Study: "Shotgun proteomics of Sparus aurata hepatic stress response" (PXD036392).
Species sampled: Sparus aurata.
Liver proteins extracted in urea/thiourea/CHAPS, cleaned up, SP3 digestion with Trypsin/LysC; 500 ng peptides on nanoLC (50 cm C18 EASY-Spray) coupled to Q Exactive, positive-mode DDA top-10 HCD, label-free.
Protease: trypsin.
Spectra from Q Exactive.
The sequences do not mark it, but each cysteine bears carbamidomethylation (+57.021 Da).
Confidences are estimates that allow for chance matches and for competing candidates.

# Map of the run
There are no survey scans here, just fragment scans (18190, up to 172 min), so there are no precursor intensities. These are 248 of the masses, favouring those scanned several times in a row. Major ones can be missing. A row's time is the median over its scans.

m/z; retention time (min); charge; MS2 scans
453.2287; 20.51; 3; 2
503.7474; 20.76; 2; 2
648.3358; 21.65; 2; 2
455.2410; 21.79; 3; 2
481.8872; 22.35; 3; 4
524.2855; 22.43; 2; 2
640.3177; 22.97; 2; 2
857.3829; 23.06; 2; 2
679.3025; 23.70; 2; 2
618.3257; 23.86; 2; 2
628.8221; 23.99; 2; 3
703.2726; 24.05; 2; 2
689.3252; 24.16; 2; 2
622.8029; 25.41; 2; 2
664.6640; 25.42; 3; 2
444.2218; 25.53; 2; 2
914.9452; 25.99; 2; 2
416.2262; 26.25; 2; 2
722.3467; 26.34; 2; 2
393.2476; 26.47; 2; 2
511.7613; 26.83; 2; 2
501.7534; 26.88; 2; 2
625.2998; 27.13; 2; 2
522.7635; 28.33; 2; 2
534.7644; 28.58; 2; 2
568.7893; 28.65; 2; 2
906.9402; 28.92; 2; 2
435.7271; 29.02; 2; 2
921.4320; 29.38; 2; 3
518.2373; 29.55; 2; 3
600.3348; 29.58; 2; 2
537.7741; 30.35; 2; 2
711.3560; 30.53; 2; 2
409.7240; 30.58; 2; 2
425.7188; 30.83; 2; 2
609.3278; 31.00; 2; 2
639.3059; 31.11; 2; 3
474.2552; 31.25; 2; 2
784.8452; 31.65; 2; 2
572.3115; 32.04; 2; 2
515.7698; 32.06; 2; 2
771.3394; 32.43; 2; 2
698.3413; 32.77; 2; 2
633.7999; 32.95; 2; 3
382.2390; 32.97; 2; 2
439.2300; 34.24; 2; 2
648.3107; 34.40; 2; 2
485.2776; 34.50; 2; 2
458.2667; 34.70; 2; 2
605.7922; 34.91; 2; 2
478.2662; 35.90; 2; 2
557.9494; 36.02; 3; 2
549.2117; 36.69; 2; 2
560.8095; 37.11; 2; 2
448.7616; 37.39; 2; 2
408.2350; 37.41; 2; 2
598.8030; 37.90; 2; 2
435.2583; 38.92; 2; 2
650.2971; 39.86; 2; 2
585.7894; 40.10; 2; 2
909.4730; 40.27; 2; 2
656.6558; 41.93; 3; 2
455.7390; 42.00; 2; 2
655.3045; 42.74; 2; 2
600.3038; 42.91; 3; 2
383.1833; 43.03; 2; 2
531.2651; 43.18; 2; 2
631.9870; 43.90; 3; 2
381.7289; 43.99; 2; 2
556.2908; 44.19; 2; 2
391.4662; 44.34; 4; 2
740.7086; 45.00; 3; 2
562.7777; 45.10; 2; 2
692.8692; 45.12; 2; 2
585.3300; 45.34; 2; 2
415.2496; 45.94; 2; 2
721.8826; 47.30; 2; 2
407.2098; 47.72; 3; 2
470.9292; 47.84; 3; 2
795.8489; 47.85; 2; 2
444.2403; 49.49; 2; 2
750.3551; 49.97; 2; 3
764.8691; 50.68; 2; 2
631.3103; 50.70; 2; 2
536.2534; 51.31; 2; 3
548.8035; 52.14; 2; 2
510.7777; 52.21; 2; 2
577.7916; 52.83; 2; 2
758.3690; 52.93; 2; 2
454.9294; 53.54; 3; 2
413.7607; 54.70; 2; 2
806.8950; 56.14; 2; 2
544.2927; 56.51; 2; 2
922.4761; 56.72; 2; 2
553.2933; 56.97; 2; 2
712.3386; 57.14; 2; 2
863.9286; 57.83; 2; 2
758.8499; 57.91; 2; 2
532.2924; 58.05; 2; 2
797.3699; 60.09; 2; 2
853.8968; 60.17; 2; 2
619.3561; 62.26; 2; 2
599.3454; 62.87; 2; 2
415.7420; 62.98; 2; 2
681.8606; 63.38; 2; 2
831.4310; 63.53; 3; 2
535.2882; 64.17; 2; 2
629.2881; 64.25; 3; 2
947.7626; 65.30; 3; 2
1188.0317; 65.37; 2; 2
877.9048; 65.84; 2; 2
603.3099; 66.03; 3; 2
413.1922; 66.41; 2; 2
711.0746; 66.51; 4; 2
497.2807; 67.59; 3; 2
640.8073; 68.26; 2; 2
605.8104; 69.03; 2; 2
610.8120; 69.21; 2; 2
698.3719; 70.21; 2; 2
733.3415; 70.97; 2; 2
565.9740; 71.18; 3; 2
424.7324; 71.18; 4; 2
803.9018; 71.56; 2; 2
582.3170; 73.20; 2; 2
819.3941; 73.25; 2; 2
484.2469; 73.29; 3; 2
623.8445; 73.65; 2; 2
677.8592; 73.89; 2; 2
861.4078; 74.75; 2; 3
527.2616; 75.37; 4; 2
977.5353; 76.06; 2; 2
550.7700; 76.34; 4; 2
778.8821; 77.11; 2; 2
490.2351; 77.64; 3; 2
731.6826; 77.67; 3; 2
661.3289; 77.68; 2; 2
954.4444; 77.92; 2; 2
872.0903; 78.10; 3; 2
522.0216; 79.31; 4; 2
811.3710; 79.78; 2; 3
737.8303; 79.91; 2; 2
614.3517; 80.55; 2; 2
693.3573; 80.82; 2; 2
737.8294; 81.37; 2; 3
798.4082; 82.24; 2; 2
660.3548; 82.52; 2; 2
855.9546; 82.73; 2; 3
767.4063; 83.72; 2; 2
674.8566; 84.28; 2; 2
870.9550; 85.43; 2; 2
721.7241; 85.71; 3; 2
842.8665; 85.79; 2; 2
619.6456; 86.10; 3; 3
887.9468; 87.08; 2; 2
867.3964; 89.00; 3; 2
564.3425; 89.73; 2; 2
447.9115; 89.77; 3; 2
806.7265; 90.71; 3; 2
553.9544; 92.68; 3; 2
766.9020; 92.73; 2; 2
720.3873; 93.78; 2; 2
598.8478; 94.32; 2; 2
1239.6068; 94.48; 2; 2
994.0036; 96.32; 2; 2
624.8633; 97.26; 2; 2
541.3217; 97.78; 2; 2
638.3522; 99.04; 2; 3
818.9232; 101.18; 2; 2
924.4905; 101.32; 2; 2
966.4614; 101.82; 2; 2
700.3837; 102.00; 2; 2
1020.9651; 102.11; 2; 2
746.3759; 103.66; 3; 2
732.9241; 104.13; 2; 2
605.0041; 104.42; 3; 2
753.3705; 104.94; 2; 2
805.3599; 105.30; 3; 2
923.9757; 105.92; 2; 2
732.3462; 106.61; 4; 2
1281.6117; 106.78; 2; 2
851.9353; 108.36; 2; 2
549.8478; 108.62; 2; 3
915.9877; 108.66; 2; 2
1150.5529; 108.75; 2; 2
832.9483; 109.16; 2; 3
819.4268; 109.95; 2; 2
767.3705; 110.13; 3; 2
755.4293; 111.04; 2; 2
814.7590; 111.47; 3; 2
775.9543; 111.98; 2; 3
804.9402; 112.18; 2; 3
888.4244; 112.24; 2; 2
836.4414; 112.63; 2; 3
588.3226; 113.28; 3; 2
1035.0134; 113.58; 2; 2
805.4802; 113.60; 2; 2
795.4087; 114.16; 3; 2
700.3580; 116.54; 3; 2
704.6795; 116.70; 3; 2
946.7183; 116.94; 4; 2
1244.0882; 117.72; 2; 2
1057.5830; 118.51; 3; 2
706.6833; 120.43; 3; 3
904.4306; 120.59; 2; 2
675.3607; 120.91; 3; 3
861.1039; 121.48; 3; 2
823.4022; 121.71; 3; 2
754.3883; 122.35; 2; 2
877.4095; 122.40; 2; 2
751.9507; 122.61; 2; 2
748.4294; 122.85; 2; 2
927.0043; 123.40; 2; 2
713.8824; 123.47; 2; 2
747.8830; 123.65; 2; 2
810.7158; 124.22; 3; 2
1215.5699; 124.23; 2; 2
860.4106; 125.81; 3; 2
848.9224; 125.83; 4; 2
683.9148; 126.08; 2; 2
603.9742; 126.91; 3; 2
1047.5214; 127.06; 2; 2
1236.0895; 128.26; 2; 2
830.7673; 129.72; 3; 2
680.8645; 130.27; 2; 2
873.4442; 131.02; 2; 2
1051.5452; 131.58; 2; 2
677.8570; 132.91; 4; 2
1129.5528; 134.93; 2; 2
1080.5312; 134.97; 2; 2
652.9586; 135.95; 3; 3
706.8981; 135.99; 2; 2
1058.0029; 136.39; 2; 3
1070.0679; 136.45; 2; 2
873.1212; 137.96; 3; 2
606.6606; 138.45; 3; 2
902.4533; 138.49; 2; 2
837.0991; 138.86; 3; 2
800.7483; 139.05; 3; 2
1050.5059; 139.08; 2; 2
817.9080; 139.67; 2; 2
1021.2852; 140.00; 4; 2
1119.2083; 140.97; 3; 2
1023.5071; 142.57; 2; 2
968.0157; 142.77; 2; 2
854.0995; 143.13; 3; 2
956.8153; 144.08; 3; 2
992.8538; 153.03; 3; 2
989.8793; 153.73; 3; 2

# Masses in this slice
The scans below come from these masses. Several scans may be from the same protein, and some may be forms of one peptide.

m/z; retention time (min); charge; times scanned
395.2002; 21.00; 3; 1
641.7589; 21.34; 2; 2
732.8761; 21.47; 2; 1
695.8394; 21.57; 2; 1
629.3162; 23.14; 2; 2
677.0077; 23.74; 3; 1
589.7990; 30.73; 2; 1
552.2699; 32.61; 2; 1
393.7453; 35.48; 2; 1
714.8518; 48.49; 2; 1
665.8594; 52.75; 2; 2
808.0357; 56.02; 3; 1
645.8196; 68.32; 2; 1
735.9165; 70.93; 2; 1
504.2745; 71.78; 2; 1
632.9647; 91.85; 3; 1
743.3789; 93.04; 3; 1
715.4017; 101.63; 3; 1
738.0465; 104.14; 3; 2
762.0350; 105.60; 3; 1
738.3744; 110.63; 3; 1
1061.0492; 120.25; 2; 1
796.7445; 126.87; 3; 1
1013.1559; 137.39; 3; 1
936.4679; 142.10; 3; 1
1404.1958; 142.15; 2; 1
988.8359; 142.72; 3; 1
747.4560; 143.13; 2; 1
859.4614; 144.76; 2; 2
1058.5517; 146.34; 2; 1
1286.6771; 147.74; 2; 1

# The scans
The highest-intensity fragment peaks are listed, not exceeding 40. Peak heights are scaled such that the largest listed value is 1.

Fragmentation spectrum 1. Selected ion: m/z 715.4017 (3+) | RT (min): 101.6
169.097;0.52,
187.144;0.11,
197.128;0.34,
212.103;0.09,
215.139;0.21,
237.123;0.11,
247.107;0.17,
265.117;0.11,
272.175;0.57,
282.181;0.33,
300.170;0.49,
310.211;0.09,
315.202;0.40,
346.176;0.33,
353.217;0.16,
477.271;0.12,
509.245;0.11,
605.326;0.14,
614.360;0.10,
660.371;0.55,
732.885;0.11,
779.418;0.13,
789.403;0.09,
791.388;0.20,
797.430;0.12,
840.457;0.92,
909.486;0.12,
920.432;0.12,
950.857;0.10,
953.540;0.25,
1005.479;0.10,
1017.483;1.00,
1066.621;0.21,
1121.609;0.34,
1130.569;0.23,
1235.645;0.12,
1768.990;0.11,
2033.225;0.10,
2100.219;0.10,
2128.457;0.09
Fragment matches: y3+ (315.202); y6+ (660.371); y7+ (797.430); y10+ (1121.609); y11+ (1235.645); y13++ (732.885); b2+ (215.139); y7-H2O+ (779.418); b2-H2O+ (197.128); b3-H2O+ (310.211); a2+ (187.144); IPA internal (282.181); PFT internal (346.176); PALA internal (353.217)
Assignment: ITIPALATQNPNIHPFTPAK
Est. probability: 90%
Protein: APOBEC1 complementation factor (A1CF, A0A671WUU6)
Likely interfering peptide: YTVIIPEQLTPR, 2+, precursor 715.41. Ions: b2+ (265.117); b4+ (477.271); y5+ (614.360); y7+ (840.457); y8+ (953.540); y9+ (1066.621)

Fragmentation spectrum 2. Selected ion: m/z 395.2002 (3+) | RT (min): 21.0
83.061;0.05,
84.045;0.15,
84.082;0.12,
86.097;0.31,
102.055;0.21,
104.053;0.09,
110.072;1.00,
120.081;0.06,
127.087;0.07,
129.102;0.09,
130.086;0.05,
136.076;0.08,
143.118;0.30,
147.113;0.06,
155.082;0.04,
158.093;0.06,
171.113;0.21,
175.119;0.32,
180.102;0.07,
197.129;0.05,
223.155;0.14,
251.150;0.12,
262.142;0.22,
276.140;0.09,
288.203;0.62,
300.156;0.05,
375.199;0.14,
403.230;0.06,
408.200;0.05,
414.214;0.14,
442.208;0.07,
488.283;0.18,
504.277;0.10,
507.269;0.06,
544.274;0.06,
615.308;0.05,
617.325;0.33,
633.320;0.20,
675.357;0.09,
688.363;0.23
Fragment matches: y1+ (175.119); y2+ (288.203); y3+ (403.230); y4+ (504.277); y5+ (633.320); b2+ (251.150); b3+ (414.214); b4++ (276.140); y1-NH3+ (158.093); y5-H2O+ (615.308); a2+ (223.155); immonium E-H2O (84.045); immonium L/I (86.097); immonium E (102.055); immonium H (110.072); immonium Y (136.076)
Assignment: HIYHETDLR
Est. probability: 99%
Protein: NADP-dependent oxidoreductase domain-containing protein (LOC115595426, A0A671V8K8)

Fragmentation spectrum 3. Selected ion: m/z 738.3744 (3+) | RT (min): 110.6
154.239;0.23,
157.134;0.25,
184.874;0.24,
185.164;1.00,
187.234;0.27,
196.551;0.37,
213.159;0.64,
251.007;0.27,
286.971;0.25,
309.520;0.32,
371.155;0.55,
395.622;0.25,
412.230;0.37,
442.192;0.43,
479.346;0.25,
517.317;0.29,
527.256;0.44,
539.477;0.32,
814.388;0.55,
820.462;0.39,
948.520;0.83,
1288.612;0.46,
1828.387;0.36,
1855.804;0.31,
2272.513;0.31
Fragment matches: y3+ (412.230); y4+ (527.256); y7+ (814.388); y11+ (1288.612); b2+ (213.159); a2+ (185.164); PSAD internal (371.155); PSADA internal (442.192)
Assignment: VIISAPSADAPMFVMGVN[Deamidated]HQK
Est. probability: 90%
Protein: Glyceraldehyde-3-phosphate dehydrogenase (GAPDH, A0A671WIK2)

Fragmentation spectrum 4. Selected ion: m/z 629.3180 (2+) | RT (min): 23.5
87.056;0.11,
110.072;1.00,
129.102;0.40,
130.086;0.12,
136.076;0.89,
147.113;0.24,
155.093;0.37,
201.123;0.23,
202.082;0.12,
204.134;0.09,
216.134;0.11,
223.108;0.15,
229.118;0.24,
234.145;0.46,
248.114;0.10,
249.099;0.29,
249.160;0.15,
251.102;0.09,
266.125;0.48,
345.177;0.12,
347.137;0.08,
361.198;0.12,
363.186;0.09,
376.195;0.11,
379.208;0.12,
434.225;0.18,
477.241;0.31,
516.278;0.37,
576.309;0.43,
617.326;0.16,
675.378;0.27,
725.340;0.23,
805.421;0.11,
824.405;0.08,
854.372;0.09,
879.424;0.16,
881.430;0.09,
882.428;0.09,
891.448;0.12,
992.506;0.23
Fragment matches: y1+ (147.113); y2+ (234.145); y3+ (363.186); y4+ (434.225); y8+ (879.424); y9+ (992.506); b2+ (266.125); b3+ (379.208); b6+ (725.340); b7+ (824.405); y1-H2O+ (129.102); y1-NH3+ (130.086); y2-H2O+ (216.134); y3-H2O+ (345.177); b2-H2O+ (248.114); b2-NH3+ (249.099); b3-H2O+ (361.198); IS internal (201.123); SMQ internal (347.137); immonium H (110.072)
Assignment: HQISMQVAESK
Est. probability: 99%
Protein: 1-acylglycerol-3-phosphate O-acyltransferase 3 (AGPAT3, A0A671XDA4)

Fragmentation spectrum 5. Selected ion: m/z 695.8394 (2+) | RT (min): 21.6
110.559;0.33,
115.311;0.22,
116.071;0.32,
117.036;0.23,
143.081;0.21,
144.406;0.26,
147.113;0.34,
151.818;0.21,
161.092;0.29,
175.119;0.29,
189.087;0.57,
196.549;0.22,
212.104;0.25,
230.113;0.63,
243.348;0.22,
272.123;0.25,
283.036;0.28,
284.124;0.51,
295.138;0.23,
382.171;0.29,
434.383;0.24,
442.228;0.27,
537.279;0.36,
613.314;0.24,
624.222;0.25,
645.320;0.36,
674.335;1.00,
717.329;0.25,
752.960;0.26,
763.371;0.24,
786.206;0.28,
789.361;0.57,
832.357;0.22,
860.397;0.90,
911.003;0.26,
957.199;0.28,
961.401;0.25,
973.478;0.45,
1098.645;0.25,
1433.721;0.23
Fragment matches: y1+ (175.119); y4+ (537.279); y5+ (674.335); y6+ (789.361); y7+ (860.397); y8+ (973.478); b2+ (189.087); b7+ (717.329); b3-H2O+ (272.123); a2+ (161.092)
Assignment: STTQIADHAYQR
Est. probability: 99%
Protein: Exocyst complex component Sec8 (EXOC4, A0A671Z1S1)

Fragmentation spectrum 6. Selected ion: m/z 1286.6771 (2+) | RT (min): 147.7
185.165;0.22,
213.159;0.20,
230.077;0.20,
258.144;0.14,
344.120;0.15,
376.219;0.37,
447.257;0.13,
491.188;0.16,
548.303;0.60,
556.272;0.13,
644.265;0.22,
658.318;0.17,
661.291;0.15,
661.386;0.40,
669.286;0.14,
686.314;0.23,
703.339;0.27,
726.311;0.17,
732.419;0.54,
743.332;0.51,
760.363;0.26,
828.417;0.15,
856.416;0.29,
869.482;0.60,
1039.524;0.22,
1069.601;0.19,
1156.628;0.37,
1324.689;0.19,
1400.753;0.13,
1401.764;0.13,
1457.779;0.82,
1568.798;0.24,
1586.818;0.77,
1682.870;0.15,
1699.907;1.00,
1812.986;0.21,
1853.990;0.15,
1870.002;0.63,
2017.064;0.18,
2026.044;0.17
Fragment matches: y3+ (376.219); y4+ (447.257); y5+ (548.303); y6+ (661.386); y7+ (732.419); y8+ (869.482); y10+ (1069.601); y11+ (1156.628); y13+ (1400.753); y14+ (1457.779); y15+ (1586.818); y16+ (1699.907); y17+ (1812.986); y18+ (1870.002); y19+ (2017.064); b2+ (213.159); b5+ (556.272); b6+ (703.339); b7+ (760.363); y2-NH3+ (258.144); y15-H2O+ (1568.798); y16-NH3+ (1682.870); b6-NH3+ (686.314); b7-NH3+ (743.332); b8-NH3+ (856.416); a2+ (185.165); ND internal (230.077); NDN internal (344.120); NDNF internal (491.188); y13+ M+1 (1401.764)
Assignment: VINDNFGIIEGLMSTVHAITATQK
Est. probability: 99%
Protein: Glyceraldehyde-3-phosphate dehydrogenase (GAPDH, A0A671WIK2)

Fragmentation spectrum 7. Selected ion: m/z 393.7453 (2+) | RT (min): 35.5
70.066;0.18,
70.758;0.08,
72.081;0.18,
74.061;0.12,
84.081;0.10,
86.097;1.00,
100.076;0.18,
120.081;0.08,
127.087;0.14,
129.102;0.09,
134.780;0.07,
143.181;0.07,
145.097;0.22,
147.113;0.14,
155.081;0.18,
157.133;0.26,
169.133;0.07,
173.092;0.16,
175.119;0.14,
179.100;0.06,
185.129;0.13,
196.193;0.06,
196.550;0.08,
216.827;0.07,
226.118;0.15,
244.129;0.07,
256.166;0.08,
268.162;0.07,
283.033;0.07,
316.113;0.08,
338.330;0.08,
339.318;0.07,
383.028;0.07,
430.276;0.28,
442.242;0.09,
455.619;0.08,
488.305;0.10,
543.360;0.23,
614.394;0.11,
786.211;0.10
Fragment matches: y1+ (175.119); y4+ (430.276); y5+ (543.360); y6+ (614.394); b2+ (173.092); b3+ (244.129); b2-H2O+ (155.081); b3-H2O+ (226.118); a2+ (145.097); AL-CO internal (157.133); AL internal (185.129); ALA internal (256.166); immonium T (74.061); immonium L/I (86.097)
Assignment: ATALALAR
Est. probability: 98%
Protein: Dicarbonyl/L-xylulose reductase (DCXR, A0A671V8J5)

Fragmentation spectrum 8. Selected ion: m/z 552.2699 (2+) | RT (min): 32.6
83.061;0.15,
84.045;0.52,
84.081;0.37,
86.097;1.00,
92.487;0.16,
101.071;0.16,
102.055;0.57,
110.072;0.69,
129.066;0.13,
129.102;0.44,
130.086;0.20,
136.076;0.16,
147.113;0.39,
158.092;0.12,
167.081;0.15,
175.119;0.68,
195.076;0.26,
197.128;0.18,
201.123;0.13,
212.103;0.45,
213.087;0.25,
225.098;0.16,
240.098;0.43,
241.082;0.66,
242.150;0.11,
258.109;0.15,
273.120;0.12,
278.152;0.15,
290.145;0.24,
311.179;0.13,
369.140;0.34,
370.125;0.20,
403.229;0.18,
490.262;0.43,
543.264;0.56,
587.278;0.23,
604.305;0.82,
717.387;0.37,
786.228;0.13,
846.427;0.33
Fragment matches: y1+ (175.119); y2+ (290.145); y3+ (403.229); y4+ (490.262); y5+ (604.305); y6+ (717.387); y7+ (846.427); b2+ (258.109); y1-NH3+ (158.092); y2-NH3+ (273.120); y5-NH3+ (587.278); b2-H2O+ (240.098); b2-NH3+ (241.082); b3-H2O+ (369.140); b3-NH3+ (370.125); a1+ (101.071); parent-H2O++ (543.264); SL internal (201.123); immonium E-H2O (84.045); immonium L/I (86.097); immonium E (102.055)
Assignment: QEELNSLDR
Est. probability: 99%
Protein: Triokinase/FMN cyclase (TKFC, A0A671VJH6)

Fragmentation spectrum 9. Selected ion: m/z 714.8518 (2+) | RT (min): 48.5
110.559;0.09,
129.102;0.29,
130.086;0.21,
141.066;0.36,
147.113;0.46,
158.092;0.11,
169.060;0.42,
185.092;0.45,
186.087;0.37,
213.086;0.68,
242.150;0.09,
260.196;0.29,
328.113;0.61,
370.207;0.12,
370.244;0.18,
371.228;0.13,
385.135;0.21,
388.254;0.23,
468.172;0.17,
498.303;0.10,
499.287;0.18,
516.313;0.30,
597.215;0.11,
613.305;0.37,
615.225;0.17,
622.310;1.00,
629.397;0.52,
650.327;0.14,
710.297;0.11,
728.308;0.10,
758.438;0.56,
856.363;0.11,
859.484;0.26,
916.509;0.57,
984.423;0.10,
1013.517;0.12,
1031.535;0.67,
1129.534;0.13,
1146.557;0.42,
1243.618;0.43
Fragment matches: y1+ (147.113); y2+ (260.196); y3+ (388.254); y4+ (516.313); y5+ (629.397); y6+ (758.438); y7+ (859.484); y8+ (916.509); y9+ (1031.535); y10+ (1146.557); y11+ (1243.618); y11++ (622.310); b2+ (186.087); y1-H2O+ (129.102); y1-NH3+ (130.086); y3-H2O+ (370.244); y3-NH3+ (371.228); y4-H2O+ (498.303); y4-NH3+ (499.287); y9-H2O+ (1013.517); y10-NH3+ (1129.534); y11-H2O++ (613.305); b2-NH3+ (169.060); a2+ (158.092); PD-CO internal (185.092); PD internal (213.086); LQ internal (242.150); PDD internal (328.113); LQQ internal (370.207); PDDG internal (385.135); PDDGTE internal (615.225)
Assignment: ANPDDGTELQQLK
Est. probability: 99%
Protein: Solute carrier family 2 member 2 (SLC2A2, A0A671YTL9)

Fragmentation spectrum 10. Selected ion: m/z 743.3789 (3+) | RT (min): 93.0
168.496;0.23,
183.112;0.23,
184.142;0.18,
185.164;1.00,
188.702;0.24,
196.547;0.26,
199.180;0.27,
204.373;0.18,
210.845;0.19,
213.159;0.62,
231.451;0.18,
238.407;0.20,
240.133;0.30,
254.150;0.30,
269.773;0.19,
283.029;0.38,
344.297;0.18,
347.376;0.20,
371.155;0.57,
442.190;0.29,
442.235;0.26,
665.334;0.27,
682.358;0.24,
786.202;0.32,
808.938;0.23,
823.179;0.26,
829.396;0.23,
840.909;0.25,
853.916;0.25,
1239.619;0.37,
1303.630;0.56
Compared with scan 3, this peptide measures about 15.01 Da heavier. The peaks in common include that scan's b2+. Moved by the same mass: that scan's y7+ to 829.396, y11+ to 1303.630.
Fragment matches: y6+ (682.358); y7+ (829.396); y11+ (1303.630); b2+ (213.159); y6-NH3+ (665.334); a2+ (185.164); PSAD internal (371.155); PSADA internal (442.190)
Assignment: VIISAPSADAPMFVM[Oxidation]GVNHQK
Est. probability: 60%
Protein: Glyceraldehyde-3-phosphate dehydrogenase (GAPDH, A0A671WIK2), if the peptide is right

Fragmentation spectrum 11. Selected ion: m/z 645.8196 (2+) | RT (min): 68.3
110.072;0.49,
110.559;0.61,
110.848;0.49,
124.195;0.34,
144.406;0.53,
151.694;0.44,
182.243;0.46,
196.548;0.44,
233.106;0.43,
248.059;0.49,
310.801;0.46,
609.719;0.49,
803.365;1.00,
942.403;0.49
Fragment matches: y6+ (803.365)
Assignment: LSSVTPEDWTR
Est. probability: 60%
Protein: Ig-like domain-containing protein (LOC115579001, A0A671XE95), if the peptide is right

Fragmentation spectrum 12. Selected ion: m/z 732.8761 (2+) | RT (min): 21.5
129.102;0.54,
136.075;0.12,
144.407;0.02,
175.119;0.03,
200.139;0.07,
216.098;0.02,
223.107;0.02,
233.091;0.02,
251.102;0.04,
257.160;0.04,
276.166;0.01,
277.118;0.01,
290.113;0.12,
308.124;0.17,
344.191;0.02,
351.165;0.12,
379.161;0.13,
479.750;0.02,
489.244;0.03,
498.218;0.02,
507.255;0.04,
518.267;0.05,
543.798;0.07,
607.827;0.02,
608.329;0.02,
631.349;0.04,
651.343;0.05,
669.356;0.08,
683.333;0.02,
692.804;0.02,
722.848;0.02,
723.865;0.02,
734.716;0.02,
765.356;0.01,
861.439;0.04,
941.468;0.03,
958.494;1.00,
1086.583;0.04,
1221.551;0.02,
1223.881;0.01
Fragment matches: y1+ (175.119); y2+ (276.166); y5+ (518.267); y6+ (631.349); y8+ (861.439); y9+ (958.494); y9++ (479.750); y10+ (1086.583); y10++ (543.798); y12++ (607.827); y13++ (651.343); b2+ (251.102); b3+ (308.124); b4+ (379.161); b5+ (507.255); y9-NH3+ (941.468); b2-H2O+ (233.091); b3-H2O+ (290.113); b5-H2O+ (489.244); a2+ (223.107); a4+ (351.165); parent-H2O++ (723.865); AK internal (200.139); NT internal (216.098); GAK internal (257.160); SGAK internal (344.191); immonium Y (136.075); y12++ M+1 (608.329)
Assignment: YSGAKPETLGANTR
Est. probability: 99%
Protein: UDP-glucuronosyltransferase (LOC115582280, A0A671U3P6)

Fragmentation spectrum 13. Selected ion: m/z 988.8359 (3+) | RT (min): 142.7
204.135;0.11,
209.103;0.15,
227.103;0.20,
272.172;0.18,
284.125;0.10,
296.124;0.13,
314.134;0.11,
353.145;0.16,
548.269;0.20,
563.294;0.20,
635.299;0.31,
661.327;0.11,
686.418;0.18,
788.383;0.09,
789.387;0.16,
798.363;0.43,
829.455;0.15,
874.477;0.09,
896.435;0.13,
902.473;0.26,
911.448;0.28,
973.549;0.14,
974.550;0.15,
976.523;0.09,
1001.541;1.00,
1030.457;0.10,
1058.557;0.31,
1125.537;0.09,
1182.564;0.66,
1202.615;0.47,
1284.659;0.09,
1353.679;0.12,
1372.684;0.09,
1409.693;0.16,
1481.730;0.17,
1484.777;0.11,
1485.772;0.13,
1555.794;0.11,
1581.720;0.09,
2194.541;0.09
Fragment matches: y2+ (204.135); y6+ (548.269); y7+ (635.299); y8+ (798.363); y9+ (911.448); y11+ (1125.537); y12+ (1182.564); y14+ (1409.693); b5+ (661.327); b6+ (789.387); b7+ (902.473); b8+ (1001.541); b9+ (1058.557); b11+ (1284.659); b13+ (1484.777); y18-H2O++ (896.435); b12-H2O+ (1353.679); b26-NH3++ (1372.684); a7+ (874.477); a8+ (973.549); PE internal (227.103); GPE internal (284.125); PES-H2O internal (296.124); PES internal (314.134); a8+ M+1 (974.550); b13+ M+1 (1485.772)
Assignment: RLFEDQIVGPESIANIGDVLYSGTADGK
Est. probability: 99%
Protein: Adipocyte plasma membrane-associated protein (APMAP, A0A671Y6K2)

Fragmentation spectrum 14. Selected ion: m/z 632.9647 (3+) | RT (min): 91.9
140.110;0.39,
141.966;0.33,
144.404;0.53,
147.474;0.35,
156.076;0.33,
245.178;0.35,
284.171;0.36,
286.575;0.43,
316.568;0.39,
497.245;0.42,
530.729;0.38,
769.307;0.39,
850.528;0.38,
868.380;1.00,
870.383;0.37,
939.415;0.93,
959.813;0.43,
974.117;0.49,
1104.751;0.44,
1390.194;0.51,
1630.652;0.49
Fragment matches: y2+ (284.171); b6+ (769.307); b7+ (868.380); b8+ (939.415); y4-NH3+ (497.245)
Assignment: [Gln->pyro-Glu]-QYLDHEVALSEDMVHK
Est. probability: 90%
Protein: Reticulon (rtn4a, A0A671YGD4)

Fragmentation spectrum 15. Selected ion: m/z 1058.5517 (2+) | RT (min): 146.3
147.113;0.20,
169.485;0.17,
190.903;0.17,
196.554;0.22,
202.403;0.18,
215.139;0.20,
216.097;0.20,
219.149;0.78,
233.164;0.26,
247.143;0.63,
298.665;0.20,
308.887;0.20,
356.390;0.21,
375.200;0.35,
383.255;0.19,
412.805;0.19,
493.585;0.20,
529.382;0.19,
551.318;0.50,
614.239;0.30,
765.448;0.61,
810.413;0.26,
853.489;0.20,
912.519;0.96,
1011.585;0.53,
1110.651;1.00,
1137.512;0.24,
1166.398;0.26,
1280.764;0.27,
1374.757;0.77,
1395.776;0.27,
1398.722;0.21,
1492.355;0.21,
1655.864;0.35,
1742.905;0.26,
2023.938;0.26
Fragment matches: y1+ (147.113); y5+ (551.318); y7+ (765.448); y8+ (912.519); y9+ (1011.585); y10+ (1110.651); y12+ (1280.764); y13+ (1395.776); b2+ (247.143); b3+ (375.200); a2+ (219.149); TL internal (215.139); QS internal (216.097)
Assignment: FVQSSGDDGIVVFTLGSFIK
Est. probability: 99%
Protein: UDP-glucuronosyltransferase (LOC115582280, A0A671U3P6)

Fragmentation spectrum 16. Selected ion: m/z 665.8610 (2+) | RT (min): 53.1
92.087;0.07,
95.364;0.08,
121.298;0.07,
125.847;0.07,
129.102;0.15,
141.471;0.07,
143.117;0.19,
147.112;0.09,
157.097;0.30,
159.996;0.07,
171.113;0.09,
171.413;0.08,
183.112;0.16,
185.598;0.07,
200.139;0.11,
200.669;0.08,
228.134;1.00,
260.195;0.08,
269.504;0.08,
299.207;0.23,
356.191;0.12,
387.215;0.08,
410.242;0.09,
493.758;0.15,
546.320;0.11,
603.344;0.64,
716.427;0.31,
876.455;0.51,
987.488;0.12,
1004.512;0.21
Fragment matches: y1+ (147.112); y2+ (260.195); y6+ (546.320); y7+ (603.344); y8+ (716.427); y9+ (876.455); y10+ (1004.512); b2+ (157.097); b3+ (228.134); y10-NH3+ (987.488); y10-H2O++ (493.758); a2+ (129.102); a3+ (200.139); AV-CO internal (143.117); AV internal (171.113); GAVQ internal (356.191)
Assignment: VGAVQCLGGTGALK
Est. probability: 99%
Protein: Aspartate aminotransferase (GOT1, A0A671W439)

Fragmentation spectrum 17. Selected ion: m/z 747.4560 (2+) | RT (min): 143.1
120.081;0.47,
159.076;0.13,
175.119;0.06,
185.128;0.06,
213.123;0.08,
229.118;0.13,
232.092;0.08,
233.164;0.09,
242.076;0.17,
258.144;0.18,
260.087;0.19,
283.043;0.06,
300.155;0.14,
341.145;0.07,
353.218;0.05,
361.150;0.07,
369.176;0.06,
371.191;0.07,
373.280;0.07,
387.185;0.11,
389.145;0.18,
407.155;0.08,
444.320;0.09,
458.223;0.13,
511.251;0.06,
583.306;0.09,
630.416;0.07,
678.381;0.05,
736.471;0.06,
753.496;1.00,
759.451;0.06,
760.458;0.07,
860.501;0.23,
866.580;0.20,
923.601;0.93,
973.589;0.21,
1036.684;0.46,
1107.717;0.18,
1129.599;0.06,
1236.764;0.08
Fragment matches: y1+ (175.119); y7+ (753.496); y8+ (866.580); y9+ (923.601); y10+ (1036.684); y11+ (1107.717); y12+ (1236.764); b2+ (159.076); b3+ (258.144); b4+ (387.185); b5+ (458.223); y7-NH3+ (736.471); b4-H2O+ (369.176); AL internal (185.128); VE internal (229.118); AVE internal (300.155); AVEA internal (371.191)
Assignment: SAVEALGLPVLGVLR
Est. probability: 99%
Protein: Acetyl-CoA acyltransferase 1 (ACAA1, A0A671VMM4)
Likely interfering peptide: DGSFILTESVAILK, 2+, precursor 746.92. Ions: b3+ (260.087); y3+ (373.280); b4+ (407.155); y4+ (444.320); y6+ (630.416); y8+ (860.501); y9+ (973.589)

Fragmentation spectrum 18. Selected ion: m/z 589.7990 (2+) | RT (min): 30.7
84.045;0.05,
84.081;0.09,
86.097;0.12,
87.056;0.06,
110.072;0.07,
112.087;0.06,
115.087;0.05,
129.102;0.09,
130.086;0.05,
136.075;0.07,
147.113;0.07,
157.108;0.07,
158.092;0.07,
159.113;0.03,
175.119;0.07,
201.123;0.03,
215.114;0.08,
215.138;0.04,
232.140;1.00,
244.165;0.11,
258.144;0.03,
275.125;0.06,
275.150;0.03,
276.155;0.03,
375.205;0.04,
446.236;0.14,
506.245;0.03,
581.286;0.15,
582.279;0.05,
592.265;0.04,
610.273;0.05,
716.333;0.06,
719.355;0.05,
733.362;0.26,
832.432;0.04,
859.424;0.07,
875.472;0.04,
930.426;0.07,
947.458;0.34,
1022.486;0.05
Fragment matches: y1+ (175.119); y2+ (232.140); y4+ (446.236); y8+ (859.424); y9+ (1022.486); b6+ (733.362); b7+ (832.432); b8+ (947.458); y1-H2O+ (157.108); y1-NH3+ (158.092); y2-NH3+ (215.114); b6-NH3+ (716.333); b8-NH3+ (930.426); parent-NH3++ (581.286); immonium Q-NH3 (84.045); immonium L/I (86.097); immonium R-NH3 (112.087); immonium Y (136.075)
Assignment: RYGIQDVDGR
Est. probability: 99%
Protein: Dehydrogenase/reductase (SDR family) member 1 (DHRS1, A0A671XF69)

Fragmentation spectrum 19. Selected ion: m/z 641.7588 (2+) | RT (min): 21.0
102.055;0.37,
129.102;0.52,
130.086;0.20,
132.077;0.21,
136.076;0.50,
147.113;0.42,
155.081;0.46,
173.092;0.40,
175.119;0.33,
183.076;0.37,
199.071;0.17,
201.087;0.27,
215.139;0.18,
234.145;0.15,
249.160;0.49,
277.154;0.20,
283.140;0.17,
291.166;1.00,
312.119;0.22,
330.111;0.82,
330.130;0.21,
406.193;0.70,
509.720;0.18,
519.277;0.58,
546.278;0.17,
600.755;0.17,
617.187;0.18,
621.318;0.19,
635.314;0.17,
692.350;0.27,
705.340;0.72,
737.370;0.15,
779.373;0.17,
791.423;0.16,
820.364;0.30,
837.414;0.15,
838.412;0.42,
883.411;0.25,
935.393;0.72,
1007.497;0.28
Fragment matches: y1+ (147.113); y2+ (234.145); y3+ (291.166); y4+ (406.193); y5+ (519.277); y7+ (705.340); y8+ (820.364); y9+ (935.393); b2+ (201.087); y1-H2O+ (129.102); y1-NH3+ (130.086); b2-H2O+ (183.076); b3-H2O+ (330.111); b6-H2O+ (617.187); a1+ (102.055); a2+ (173.092)
Assignment: EAM[Oxidation]DDGEIDGSK
Est. probability: 99%
Protein: Nucleolin (ncl, A0A671Z3U5)

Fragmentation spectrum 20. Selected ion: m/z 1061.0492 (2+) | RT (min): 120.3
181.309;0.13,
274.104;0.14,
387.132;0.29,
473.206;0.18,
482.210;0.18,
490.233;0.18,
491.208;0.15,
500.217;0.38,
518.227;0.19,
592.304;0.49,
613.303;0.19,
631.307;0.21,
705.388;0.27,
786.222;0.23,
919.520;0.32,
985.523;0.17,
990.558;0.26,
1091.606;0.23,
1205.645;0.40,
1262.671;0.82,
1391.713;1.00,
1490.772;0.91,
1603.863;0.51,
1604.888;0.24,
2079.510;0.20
Fragment matches: y6+ (592.304); y7+ (705.388); y9+ (919.520); y10+ (990.558); y11+ (1091.606); y12+ (1205.645); y13+ (1262.671); y14+ (1391.713); y15+ (1490.772); y16+ (1603.863); b3+ (274.104); b5+ (518.227); b6+ (631.307); b4-H2O+ (387.132); b5-H2O+ (500.217); b6-H2O+ (613.303); a5+ (490.233)
Assignment: EGSMLLVEGNTATLLGTTSAR
Est. probability: 99%
Protein: dipeptidase E (si:dkey-69o16.5, A0A671V2F8)

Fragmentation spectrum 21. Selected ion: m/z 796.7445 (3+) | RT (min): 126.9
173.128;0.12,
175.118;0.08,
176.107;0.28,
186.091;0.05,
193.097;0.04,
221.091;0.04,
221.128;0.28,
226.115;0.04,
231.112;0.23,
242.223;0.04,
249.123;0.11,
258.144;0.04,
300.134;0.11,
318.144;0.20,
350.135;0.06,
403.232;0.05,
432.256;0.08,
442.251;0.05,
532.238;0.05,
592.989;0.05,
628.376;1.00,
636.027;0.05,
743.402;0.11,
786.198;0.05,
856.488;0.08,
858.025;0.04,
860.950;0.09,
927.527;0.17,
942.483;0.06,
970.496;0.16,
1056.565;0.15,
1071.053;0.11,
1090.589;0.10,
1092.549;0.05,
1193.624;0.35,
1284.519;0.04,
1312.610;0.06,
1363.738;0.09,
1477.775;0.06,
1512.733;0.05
Fragment matches: y1+ (175.118); y4+ (432.256); y6+ (628.376); y7+ (743.402); y8+ (856.488); y9+ (927.527); y10+ (1056.565); y11+ (1193.624); y13+ (1363.738); y14+ (1477.775); y18++ (970.496); b2+ (249.123); b2-H2O+ (231.112); b3-H2O+ (318.144); a2+ (221.128); GY-CO internal (193.097); GY internal (221.091); SLG internal (258.144); GYE internal (350.135)
Assignment: FTSLGYELNGIHEALDPVSAVR
Est. probability: 99%
Protein: dipeptidase E (si:dkey-69o16.5, A0A671V2F8)

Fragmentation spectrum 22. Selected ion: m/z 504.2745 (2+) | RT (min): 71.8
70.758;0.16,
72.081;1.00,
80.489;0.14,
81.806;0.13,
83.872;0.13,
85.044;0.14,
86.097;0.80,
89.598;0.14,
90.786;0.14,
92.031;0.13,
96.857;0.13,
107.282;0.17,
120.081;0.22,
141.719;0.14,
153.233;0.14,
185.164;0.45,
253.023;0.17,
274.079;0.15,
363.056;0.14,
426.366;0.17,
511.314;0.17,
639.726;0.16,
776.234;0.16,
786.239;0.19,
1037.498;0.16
Fragment matches: y4+ (511.314); immonium V (72.081)
Assignment: VYAYAHKR
Est. probability: 60%
Protein: Cathepsin Z (LOC115573294, A0A671VFC2), if the peptide is right

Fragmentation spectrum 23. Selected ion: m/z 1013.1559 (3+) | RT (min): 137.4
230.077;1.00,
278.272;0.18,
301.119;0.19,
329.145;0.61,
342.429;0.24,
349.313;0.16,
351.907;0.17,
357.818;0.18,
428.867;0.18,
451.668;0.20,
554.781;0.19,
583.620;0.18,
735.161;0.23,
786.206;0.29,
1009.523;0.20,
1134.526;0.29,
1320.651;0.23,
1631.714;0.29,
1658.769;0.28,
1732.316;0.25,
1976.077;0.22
Fragment matches: y9+ (1009.523); y15+ (1658.769); y20++ (1134.526); b2+ (230.077); b3+ (329.145)
Assignment: DNVAGVTLPVFEHYQEGGDSYELTGLAR
Est. probability: 60%
Protein: V-type proton ATPase subunit D (ATP6V1D, A0A671UAG9), if the peptide is right

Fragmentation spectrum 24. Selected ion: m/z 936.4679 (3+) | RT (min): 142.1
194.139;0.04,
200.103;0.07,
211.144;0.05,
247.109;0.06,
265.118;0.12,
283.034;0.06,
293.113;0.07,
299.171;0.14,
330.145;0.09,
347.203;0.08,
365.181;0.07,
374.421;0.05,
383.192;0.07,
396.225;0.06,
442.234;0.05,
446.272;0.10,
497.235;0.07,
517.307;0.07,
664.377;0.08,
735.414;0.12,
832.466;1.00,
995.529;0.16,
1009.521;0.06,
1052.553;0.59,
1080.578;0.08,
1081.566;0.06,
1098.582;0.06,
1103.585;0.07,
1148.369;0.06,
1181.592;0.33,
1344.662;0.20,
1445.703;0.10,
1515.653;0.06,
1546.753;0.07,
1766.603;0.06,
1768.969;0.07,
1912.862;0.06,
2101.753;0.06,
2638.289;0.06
Fragment matches: y3+ (347.203); y4+ (446.272); y5+ (517.307); y6+ (664.377); y7+ (735.414); y8+ (832.466); y9+ (995.529); y10+ (1052.553); y11+ (1181.592); y12+ (1344.662); y13+ (1445.703); y14+ (1546.753); b2+ (200.103); b3+ (299.171); b11+ (1098.582); b4-NH3+ (383.192); b10-H2O+ (1009.521); YT-H2O internal (247.109); YT internal (265.118); YE internal (293.113)
Assignment: QAVTLGQDLTAYTTYEGYPAFAVATR
Est. probability: 99%
Protein: APOBEC1 complementation factor (A1CF, A0A671WUU6)

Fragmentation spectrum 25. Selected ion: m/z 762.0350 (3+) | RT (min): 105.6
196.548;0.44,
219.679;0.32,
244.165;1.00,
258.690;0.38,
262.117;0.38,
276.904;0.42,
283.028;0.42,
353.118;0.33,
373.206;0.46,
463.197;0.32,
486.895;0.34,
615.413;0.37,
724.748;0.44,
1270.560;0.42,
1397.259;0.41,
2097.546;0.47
Fragment matches: y2+ (244.165); y3+ (373.206); b2+ (262.117)
Assignment: NFNQTSNLTAHMRTHTGEKP
Est. probability: 60%
Protein: C2H2-type domain-containing protein (A0A671VH51), if the peptide is right

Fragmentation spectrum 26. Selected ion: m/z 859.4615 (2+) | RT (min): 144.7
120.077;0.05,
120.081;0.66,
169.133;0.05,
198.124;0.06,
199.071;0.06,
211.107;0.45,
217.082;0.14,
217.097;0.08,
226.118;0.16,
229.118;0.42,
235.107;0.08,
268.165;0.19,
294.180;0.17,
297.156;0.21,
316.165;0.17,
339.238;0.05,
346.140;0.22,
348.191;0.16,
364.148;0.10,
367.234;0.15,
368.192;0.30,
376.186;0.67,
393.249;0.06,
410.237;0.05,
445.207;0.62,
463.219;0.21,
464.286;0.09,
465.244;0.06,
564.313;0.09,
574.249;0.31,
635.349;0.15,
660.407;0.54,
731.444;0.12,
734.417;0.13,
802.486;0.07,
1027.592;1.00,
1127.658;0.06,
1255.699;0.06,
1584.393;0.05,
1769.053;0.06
Fragment matches: y2+ (294.180); y3+ (393.249); y4+ (464.286); y6+ (660.407); y7+ (731.444); y8+ (802.486); y10+ (1027.592); y12+ (1255.699); b2+ (229.118); b3+ (376.186); b4+ (463.219); b2-H2O+ (211.107); b4-H2O+ (445.207); b5-H2O+ (574.249); a3+ (348.191); PQ-CO internal (198.124); SE-H2O internal (199.071); SE internal (217.082); FS-H2O internal (217.097); PQ internal (226.118); FS internal (235.107); APV internal (268.165); PQA internal (297.156); FSE-H2O internal (346.140); FSE internal (364.148); PVAV internal (367.234); PQAA internal (368.192); PQAAP internal (465.244); PQAAPV internal (564.313); immonium F (120.081)
Assignment: [Acetyl]-SVFSEVPQAAPVAVFK
Est. probability: 99%
Protein: Aspartate aminotransferase (GOT1, A0A671W439)

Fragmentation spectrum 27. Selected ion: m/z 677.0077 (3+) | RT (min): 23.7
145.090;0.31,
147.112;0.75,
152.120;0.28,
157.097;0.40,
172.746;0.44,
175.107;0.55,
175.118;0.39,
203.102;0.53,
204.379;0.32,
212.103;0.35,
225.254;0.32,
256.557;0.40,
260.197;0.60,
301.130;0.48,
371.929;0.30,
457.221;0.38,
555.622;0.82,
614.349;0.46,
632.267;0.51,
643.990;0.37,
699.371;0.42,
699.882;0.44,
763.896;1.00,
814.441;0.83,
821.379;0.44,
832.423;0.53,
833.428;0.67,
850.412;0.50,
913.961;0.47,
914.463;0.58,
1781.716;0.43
Fragment matches: y1+ (147.112); y2+ (260.197); y7+ (814.441); y12++ (699.371); y13++ (763.896); y14++ (832.423); y15++ (913.961); b2+ (203.102); b5+ (632.267); b14++ (821.379); a2+ (175.107); YH internal (301.130); y15++ M+1 (914.463)
Assignment: TTYHEGLRQEPSNQQLK
Est. probability: 99%
Protein: Stress-induced-phosphoprotein 1 (STIP1, A0A671U2K8)

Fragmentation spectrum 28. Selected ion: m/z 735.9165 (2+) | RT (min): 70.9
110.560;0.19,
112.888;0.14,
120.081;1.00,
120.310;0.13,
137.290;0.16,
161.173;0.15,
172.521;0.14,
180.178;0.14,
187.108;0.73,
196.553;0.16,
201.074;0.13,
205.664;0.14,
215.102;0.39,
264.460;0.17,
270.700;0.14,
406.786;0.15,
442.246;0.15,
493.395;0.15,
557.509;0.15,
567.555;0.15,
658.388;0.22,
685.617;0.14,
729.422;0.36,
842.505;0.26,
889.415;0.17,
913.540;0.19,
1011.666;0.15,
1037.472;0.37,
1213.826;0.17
Fragment matches: y6+ (658.388); y7+ (729.422); y8+ (842.505); y9+ (913.540)
Assignment: LTNGTAALASPVLSR
Est. probability: 90%
Protein: Drebrin (dbn1, A0A671VC60)

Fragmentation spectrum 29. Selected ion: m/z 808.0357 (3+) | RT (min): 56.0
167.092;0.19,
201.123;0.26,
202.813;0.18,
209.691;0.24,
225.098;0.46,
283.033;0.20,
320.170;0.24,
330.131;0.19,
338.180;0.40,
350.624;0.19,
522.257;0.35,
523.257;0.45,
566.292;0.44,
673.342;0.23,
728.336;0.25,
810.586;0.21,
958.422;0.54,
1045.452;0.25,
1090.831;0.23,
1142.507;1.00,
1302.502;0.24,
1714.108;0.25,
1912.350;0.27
Fragment matches: y5+ (728.336); y7+ (958.422); y8+ (1045.452); y9+ (1142.507); b2+ (225.098); b3+ (338.180); b5+ (566.292); b3-H2O+ (320.170)
Assignment: SHLEVQAQGENSPSTEEFYNR
Est. probability: 90%
Protein: Uncharacterized protein (A0A671YKG0)

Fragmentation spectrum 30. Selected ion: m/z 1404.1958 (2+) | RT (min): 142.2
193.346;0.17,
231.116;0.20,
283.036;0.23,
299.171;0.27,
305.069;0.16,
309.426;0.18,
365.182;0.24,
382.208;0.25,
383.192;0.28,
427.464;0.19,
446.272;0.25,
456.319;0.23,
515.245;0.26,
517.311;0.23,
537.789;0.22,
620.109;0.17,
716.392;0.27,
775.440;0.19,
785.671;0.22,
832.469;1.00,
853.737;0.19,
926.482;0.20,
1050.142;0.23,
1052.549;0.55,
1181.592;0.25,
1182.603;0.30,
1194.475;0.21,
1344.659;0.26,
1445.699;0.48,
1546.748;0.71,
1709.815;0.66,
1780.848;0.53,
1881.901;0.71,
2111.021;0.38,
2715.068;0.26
The same neutral mass as scan 24, at another charge and at about the same time. Recurring here: that scan's y4+, y5+, y8+, y10+, y11+, y12+, y13+ and y14+.
Fragment matches: y4+ (446.272); y5+ (517.311); y8+ (832.469); y10+ (1052.549); y11+ (1181.592); y12+ (1344.659); y13+ (1445.699); y14+ (1546.748); y15+ (1709.815); y16+ (1780.848); y17+ (1881.901); b3+ (299.171); b9+ (926.482); b4-H2O+ (382.208); b4-NH3+ (383.192); y11+ M+1 (1182.603)
Assignment: QAVTLGQDLTAYTTYEGYPAFAVATR
Est. probability: 90%
Protein: APOBEC1 complementation factor (A1CF, A0A671WUU6)

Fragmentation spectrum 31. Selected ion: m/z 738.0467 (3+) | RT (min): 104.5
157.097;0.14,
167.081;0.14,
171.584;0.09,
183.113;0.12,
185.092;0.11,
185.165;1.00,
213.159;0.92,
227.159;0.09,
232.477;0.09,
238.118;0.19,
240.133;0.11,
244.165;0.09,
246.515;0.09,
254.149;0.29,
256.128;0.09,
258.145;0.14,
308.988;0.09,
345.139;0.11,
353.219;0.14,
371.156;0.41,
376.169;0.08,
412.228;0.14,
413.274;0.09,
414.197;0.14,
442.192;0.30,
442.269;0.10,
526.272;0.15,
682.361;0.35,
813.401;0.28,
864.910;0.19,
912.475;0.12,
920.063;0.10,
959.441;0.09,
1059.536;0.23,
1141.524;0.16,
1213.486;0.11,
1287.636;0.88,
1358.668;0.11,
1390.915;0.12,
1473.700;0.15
Relative to scan 3, the neutral mass is about 0.98 Da lighter. Recurring here: scan 3's b2+ and y3+. Shifted by that mass: scan 3's y4+ to 526.272, y7+ to 813.401, y11+ to 1287.636.
Fragment matches: y3+ (412.228); y4+ (526.272); y6+ (682.361); y7+ (813.401); y8+ (912.475); y9+ (1059.536); y11+ (1287.636); y12+ (1358.668); y13+ (1473.700); y16++ (864.910); b2+ (213.159); b4+ (413.274); y2-NH3+ (258.145); a2+ (185.165); GV internal (157.097); PS-H2O internal (167.081); PS internal (185.092); SAP-H2O internal (238.118); SAP internal (256.128); SADA internal (345.139); PSAD internal (371.156); PMF internal (376.169); PSADA internal (442.192)
Assignment: VIISAPSADAPMFVMGVNHQK
Est. probability: 99%
Protein: Glyceraldehyde-3-phosphate dehydrogenase (GAPDH, A0A671WIK2)

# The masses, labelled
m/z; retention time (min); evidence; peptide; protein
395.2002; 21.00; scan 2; HIYHETDLR; NADP-dependent oxidoreductase domain-containing protein (A0A671V8K8)
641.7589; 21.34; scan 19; EAM[Oxidation]DDGEIDGSK; ncl
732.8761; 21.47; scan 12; YSGAKPETLGANTR; UDP-glucuronosyltransferase (A0A671U3P6)
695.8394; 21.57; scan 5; STTQIADHAYQR; EXOC4
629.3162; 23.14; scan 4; HQISMQVAESK; AGPAT3
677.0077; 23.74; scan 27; TTYHEGLRQEPSNQQLK; STIP1
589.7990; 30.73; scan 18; RYGIQDVDGR; DHRS1
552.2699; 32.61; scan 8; QEELNSLDR; TKFC
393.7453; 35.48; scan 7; ATALALAR; DCXR
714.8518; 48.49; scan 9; ANPDDGTELQQLK; SLC2A2
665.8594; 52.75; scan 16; VGAVQCLGGTGALK; GOT1
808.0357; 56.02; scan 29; SHLEVQAQGENSPSTEEFYNR; Uncharacterized protein (A0A671YKG0)
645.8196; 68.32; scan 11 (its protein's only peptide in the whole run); LSSVTPEDWTR (uncertain); Ig-like domain-containing protein (A0A671XE95), if the peptide is right (rests on one peptide)
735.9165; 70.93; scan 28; LTNGTAALASPVLSR; dbn1
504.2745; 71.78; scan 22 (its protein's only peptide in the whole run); VYAYAHKR (uncertain); Cathepsin Z (A0A671VFC2), if the peptide is right (rests on one peptide)
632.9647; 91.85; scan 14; [Gln->pyro-Glu]-QYLDHEVALSEDMVHK; rtn4a
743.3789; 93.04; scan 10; VIISAPSADAPMFVM[Oxidation]GVNHQK (uncertain); GAPDH, if the peptide is right
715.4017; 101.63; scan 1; ITIPALATQNPNIHPFTPAK; A1CF
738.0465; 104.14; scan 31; VIISAPSADAPMFVMGVNHQK; GAPDH
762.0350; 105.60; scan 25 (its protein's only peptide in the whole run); NFNQTSNLTAHMRTHTGEKP (uncertain); C2H2-type domain-containing protein (A0A671VH51), if the peptide is right (rests on one peptide)
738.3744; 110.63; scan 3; VIISAPSADAPMFVMGVN[Deamidated]HQK; GAPDH
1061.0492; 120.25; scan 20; EGSMLLVEGNTATLLGTTSAR; si:dkey-69o16.5
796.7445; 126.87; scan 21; FTSLGYELNGIHEALDPVSAVR; si:dkey-69o16.5
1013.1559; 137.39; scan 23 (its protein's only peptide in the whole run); DNVAGVTLPVFEHYQEGGDSYELTGLAR (uncertain); ATP6V1D, if the peptide is right (rests on one peptide)
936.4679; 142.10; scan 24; QAVTLGQDLTAYTTYEGYPAFAVATR; A1CF
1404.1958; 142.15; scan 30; QAVTLGQDLTAYTTYEGYPAFAVATR; A1CF
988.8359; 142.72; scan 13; RLFEDQIVGPESIANIGDVLYSGTADGK; APMAP
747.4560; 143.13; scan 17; SAVEALGLPVLGVLR; ACAA1
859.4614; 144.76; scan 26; [Acetyl]-SVFSEVPQAAPVAVFK; GOT1
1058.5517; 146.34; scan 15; FVQSSGDDGIVVFTLGSFIK; UDP-glucuronosyltransferase (A0A671U3P6)
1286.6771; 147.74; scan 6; VINDNFGIIEGLMSTVHAITATQK; GAPDH

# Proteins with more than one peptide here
- Scans 1, 24 and 30: 2 peptides of APOBEC1 complementation factor (A1CF, A0A671WUU6). These scans cover residues 505-524 and 586-611 of its 619 residues.
- Scans 3, 6 and 31: 2 peptides of Glyceraldehyde-3-phosphate dehydrogenase (GAPDH, A0A671WIK2). These scans cover residues 117-137 and 161-184 of its 333 residues. Scan 10 may belong here too.
- Scans 12 and 15: 2 peptides of UDP-glucuronosyltransferase (LOC115582280, A0A671U3P6). These scans cover residues 296-315 and 340-353 of its 532 residues.
- Scans 16 and 26: 2 peptides of Aspartate aminotransferase (GOT1, A0A671W439). These scans cover residues 2-17 and 98-111 of its 410 residues.
- Scans 20 and 21: 2 peptides of dipeptidase E (si:dkey-69o16.5, A0A671V2F8). These scans cover residues 58-79 and 195-215 of its 238 residues.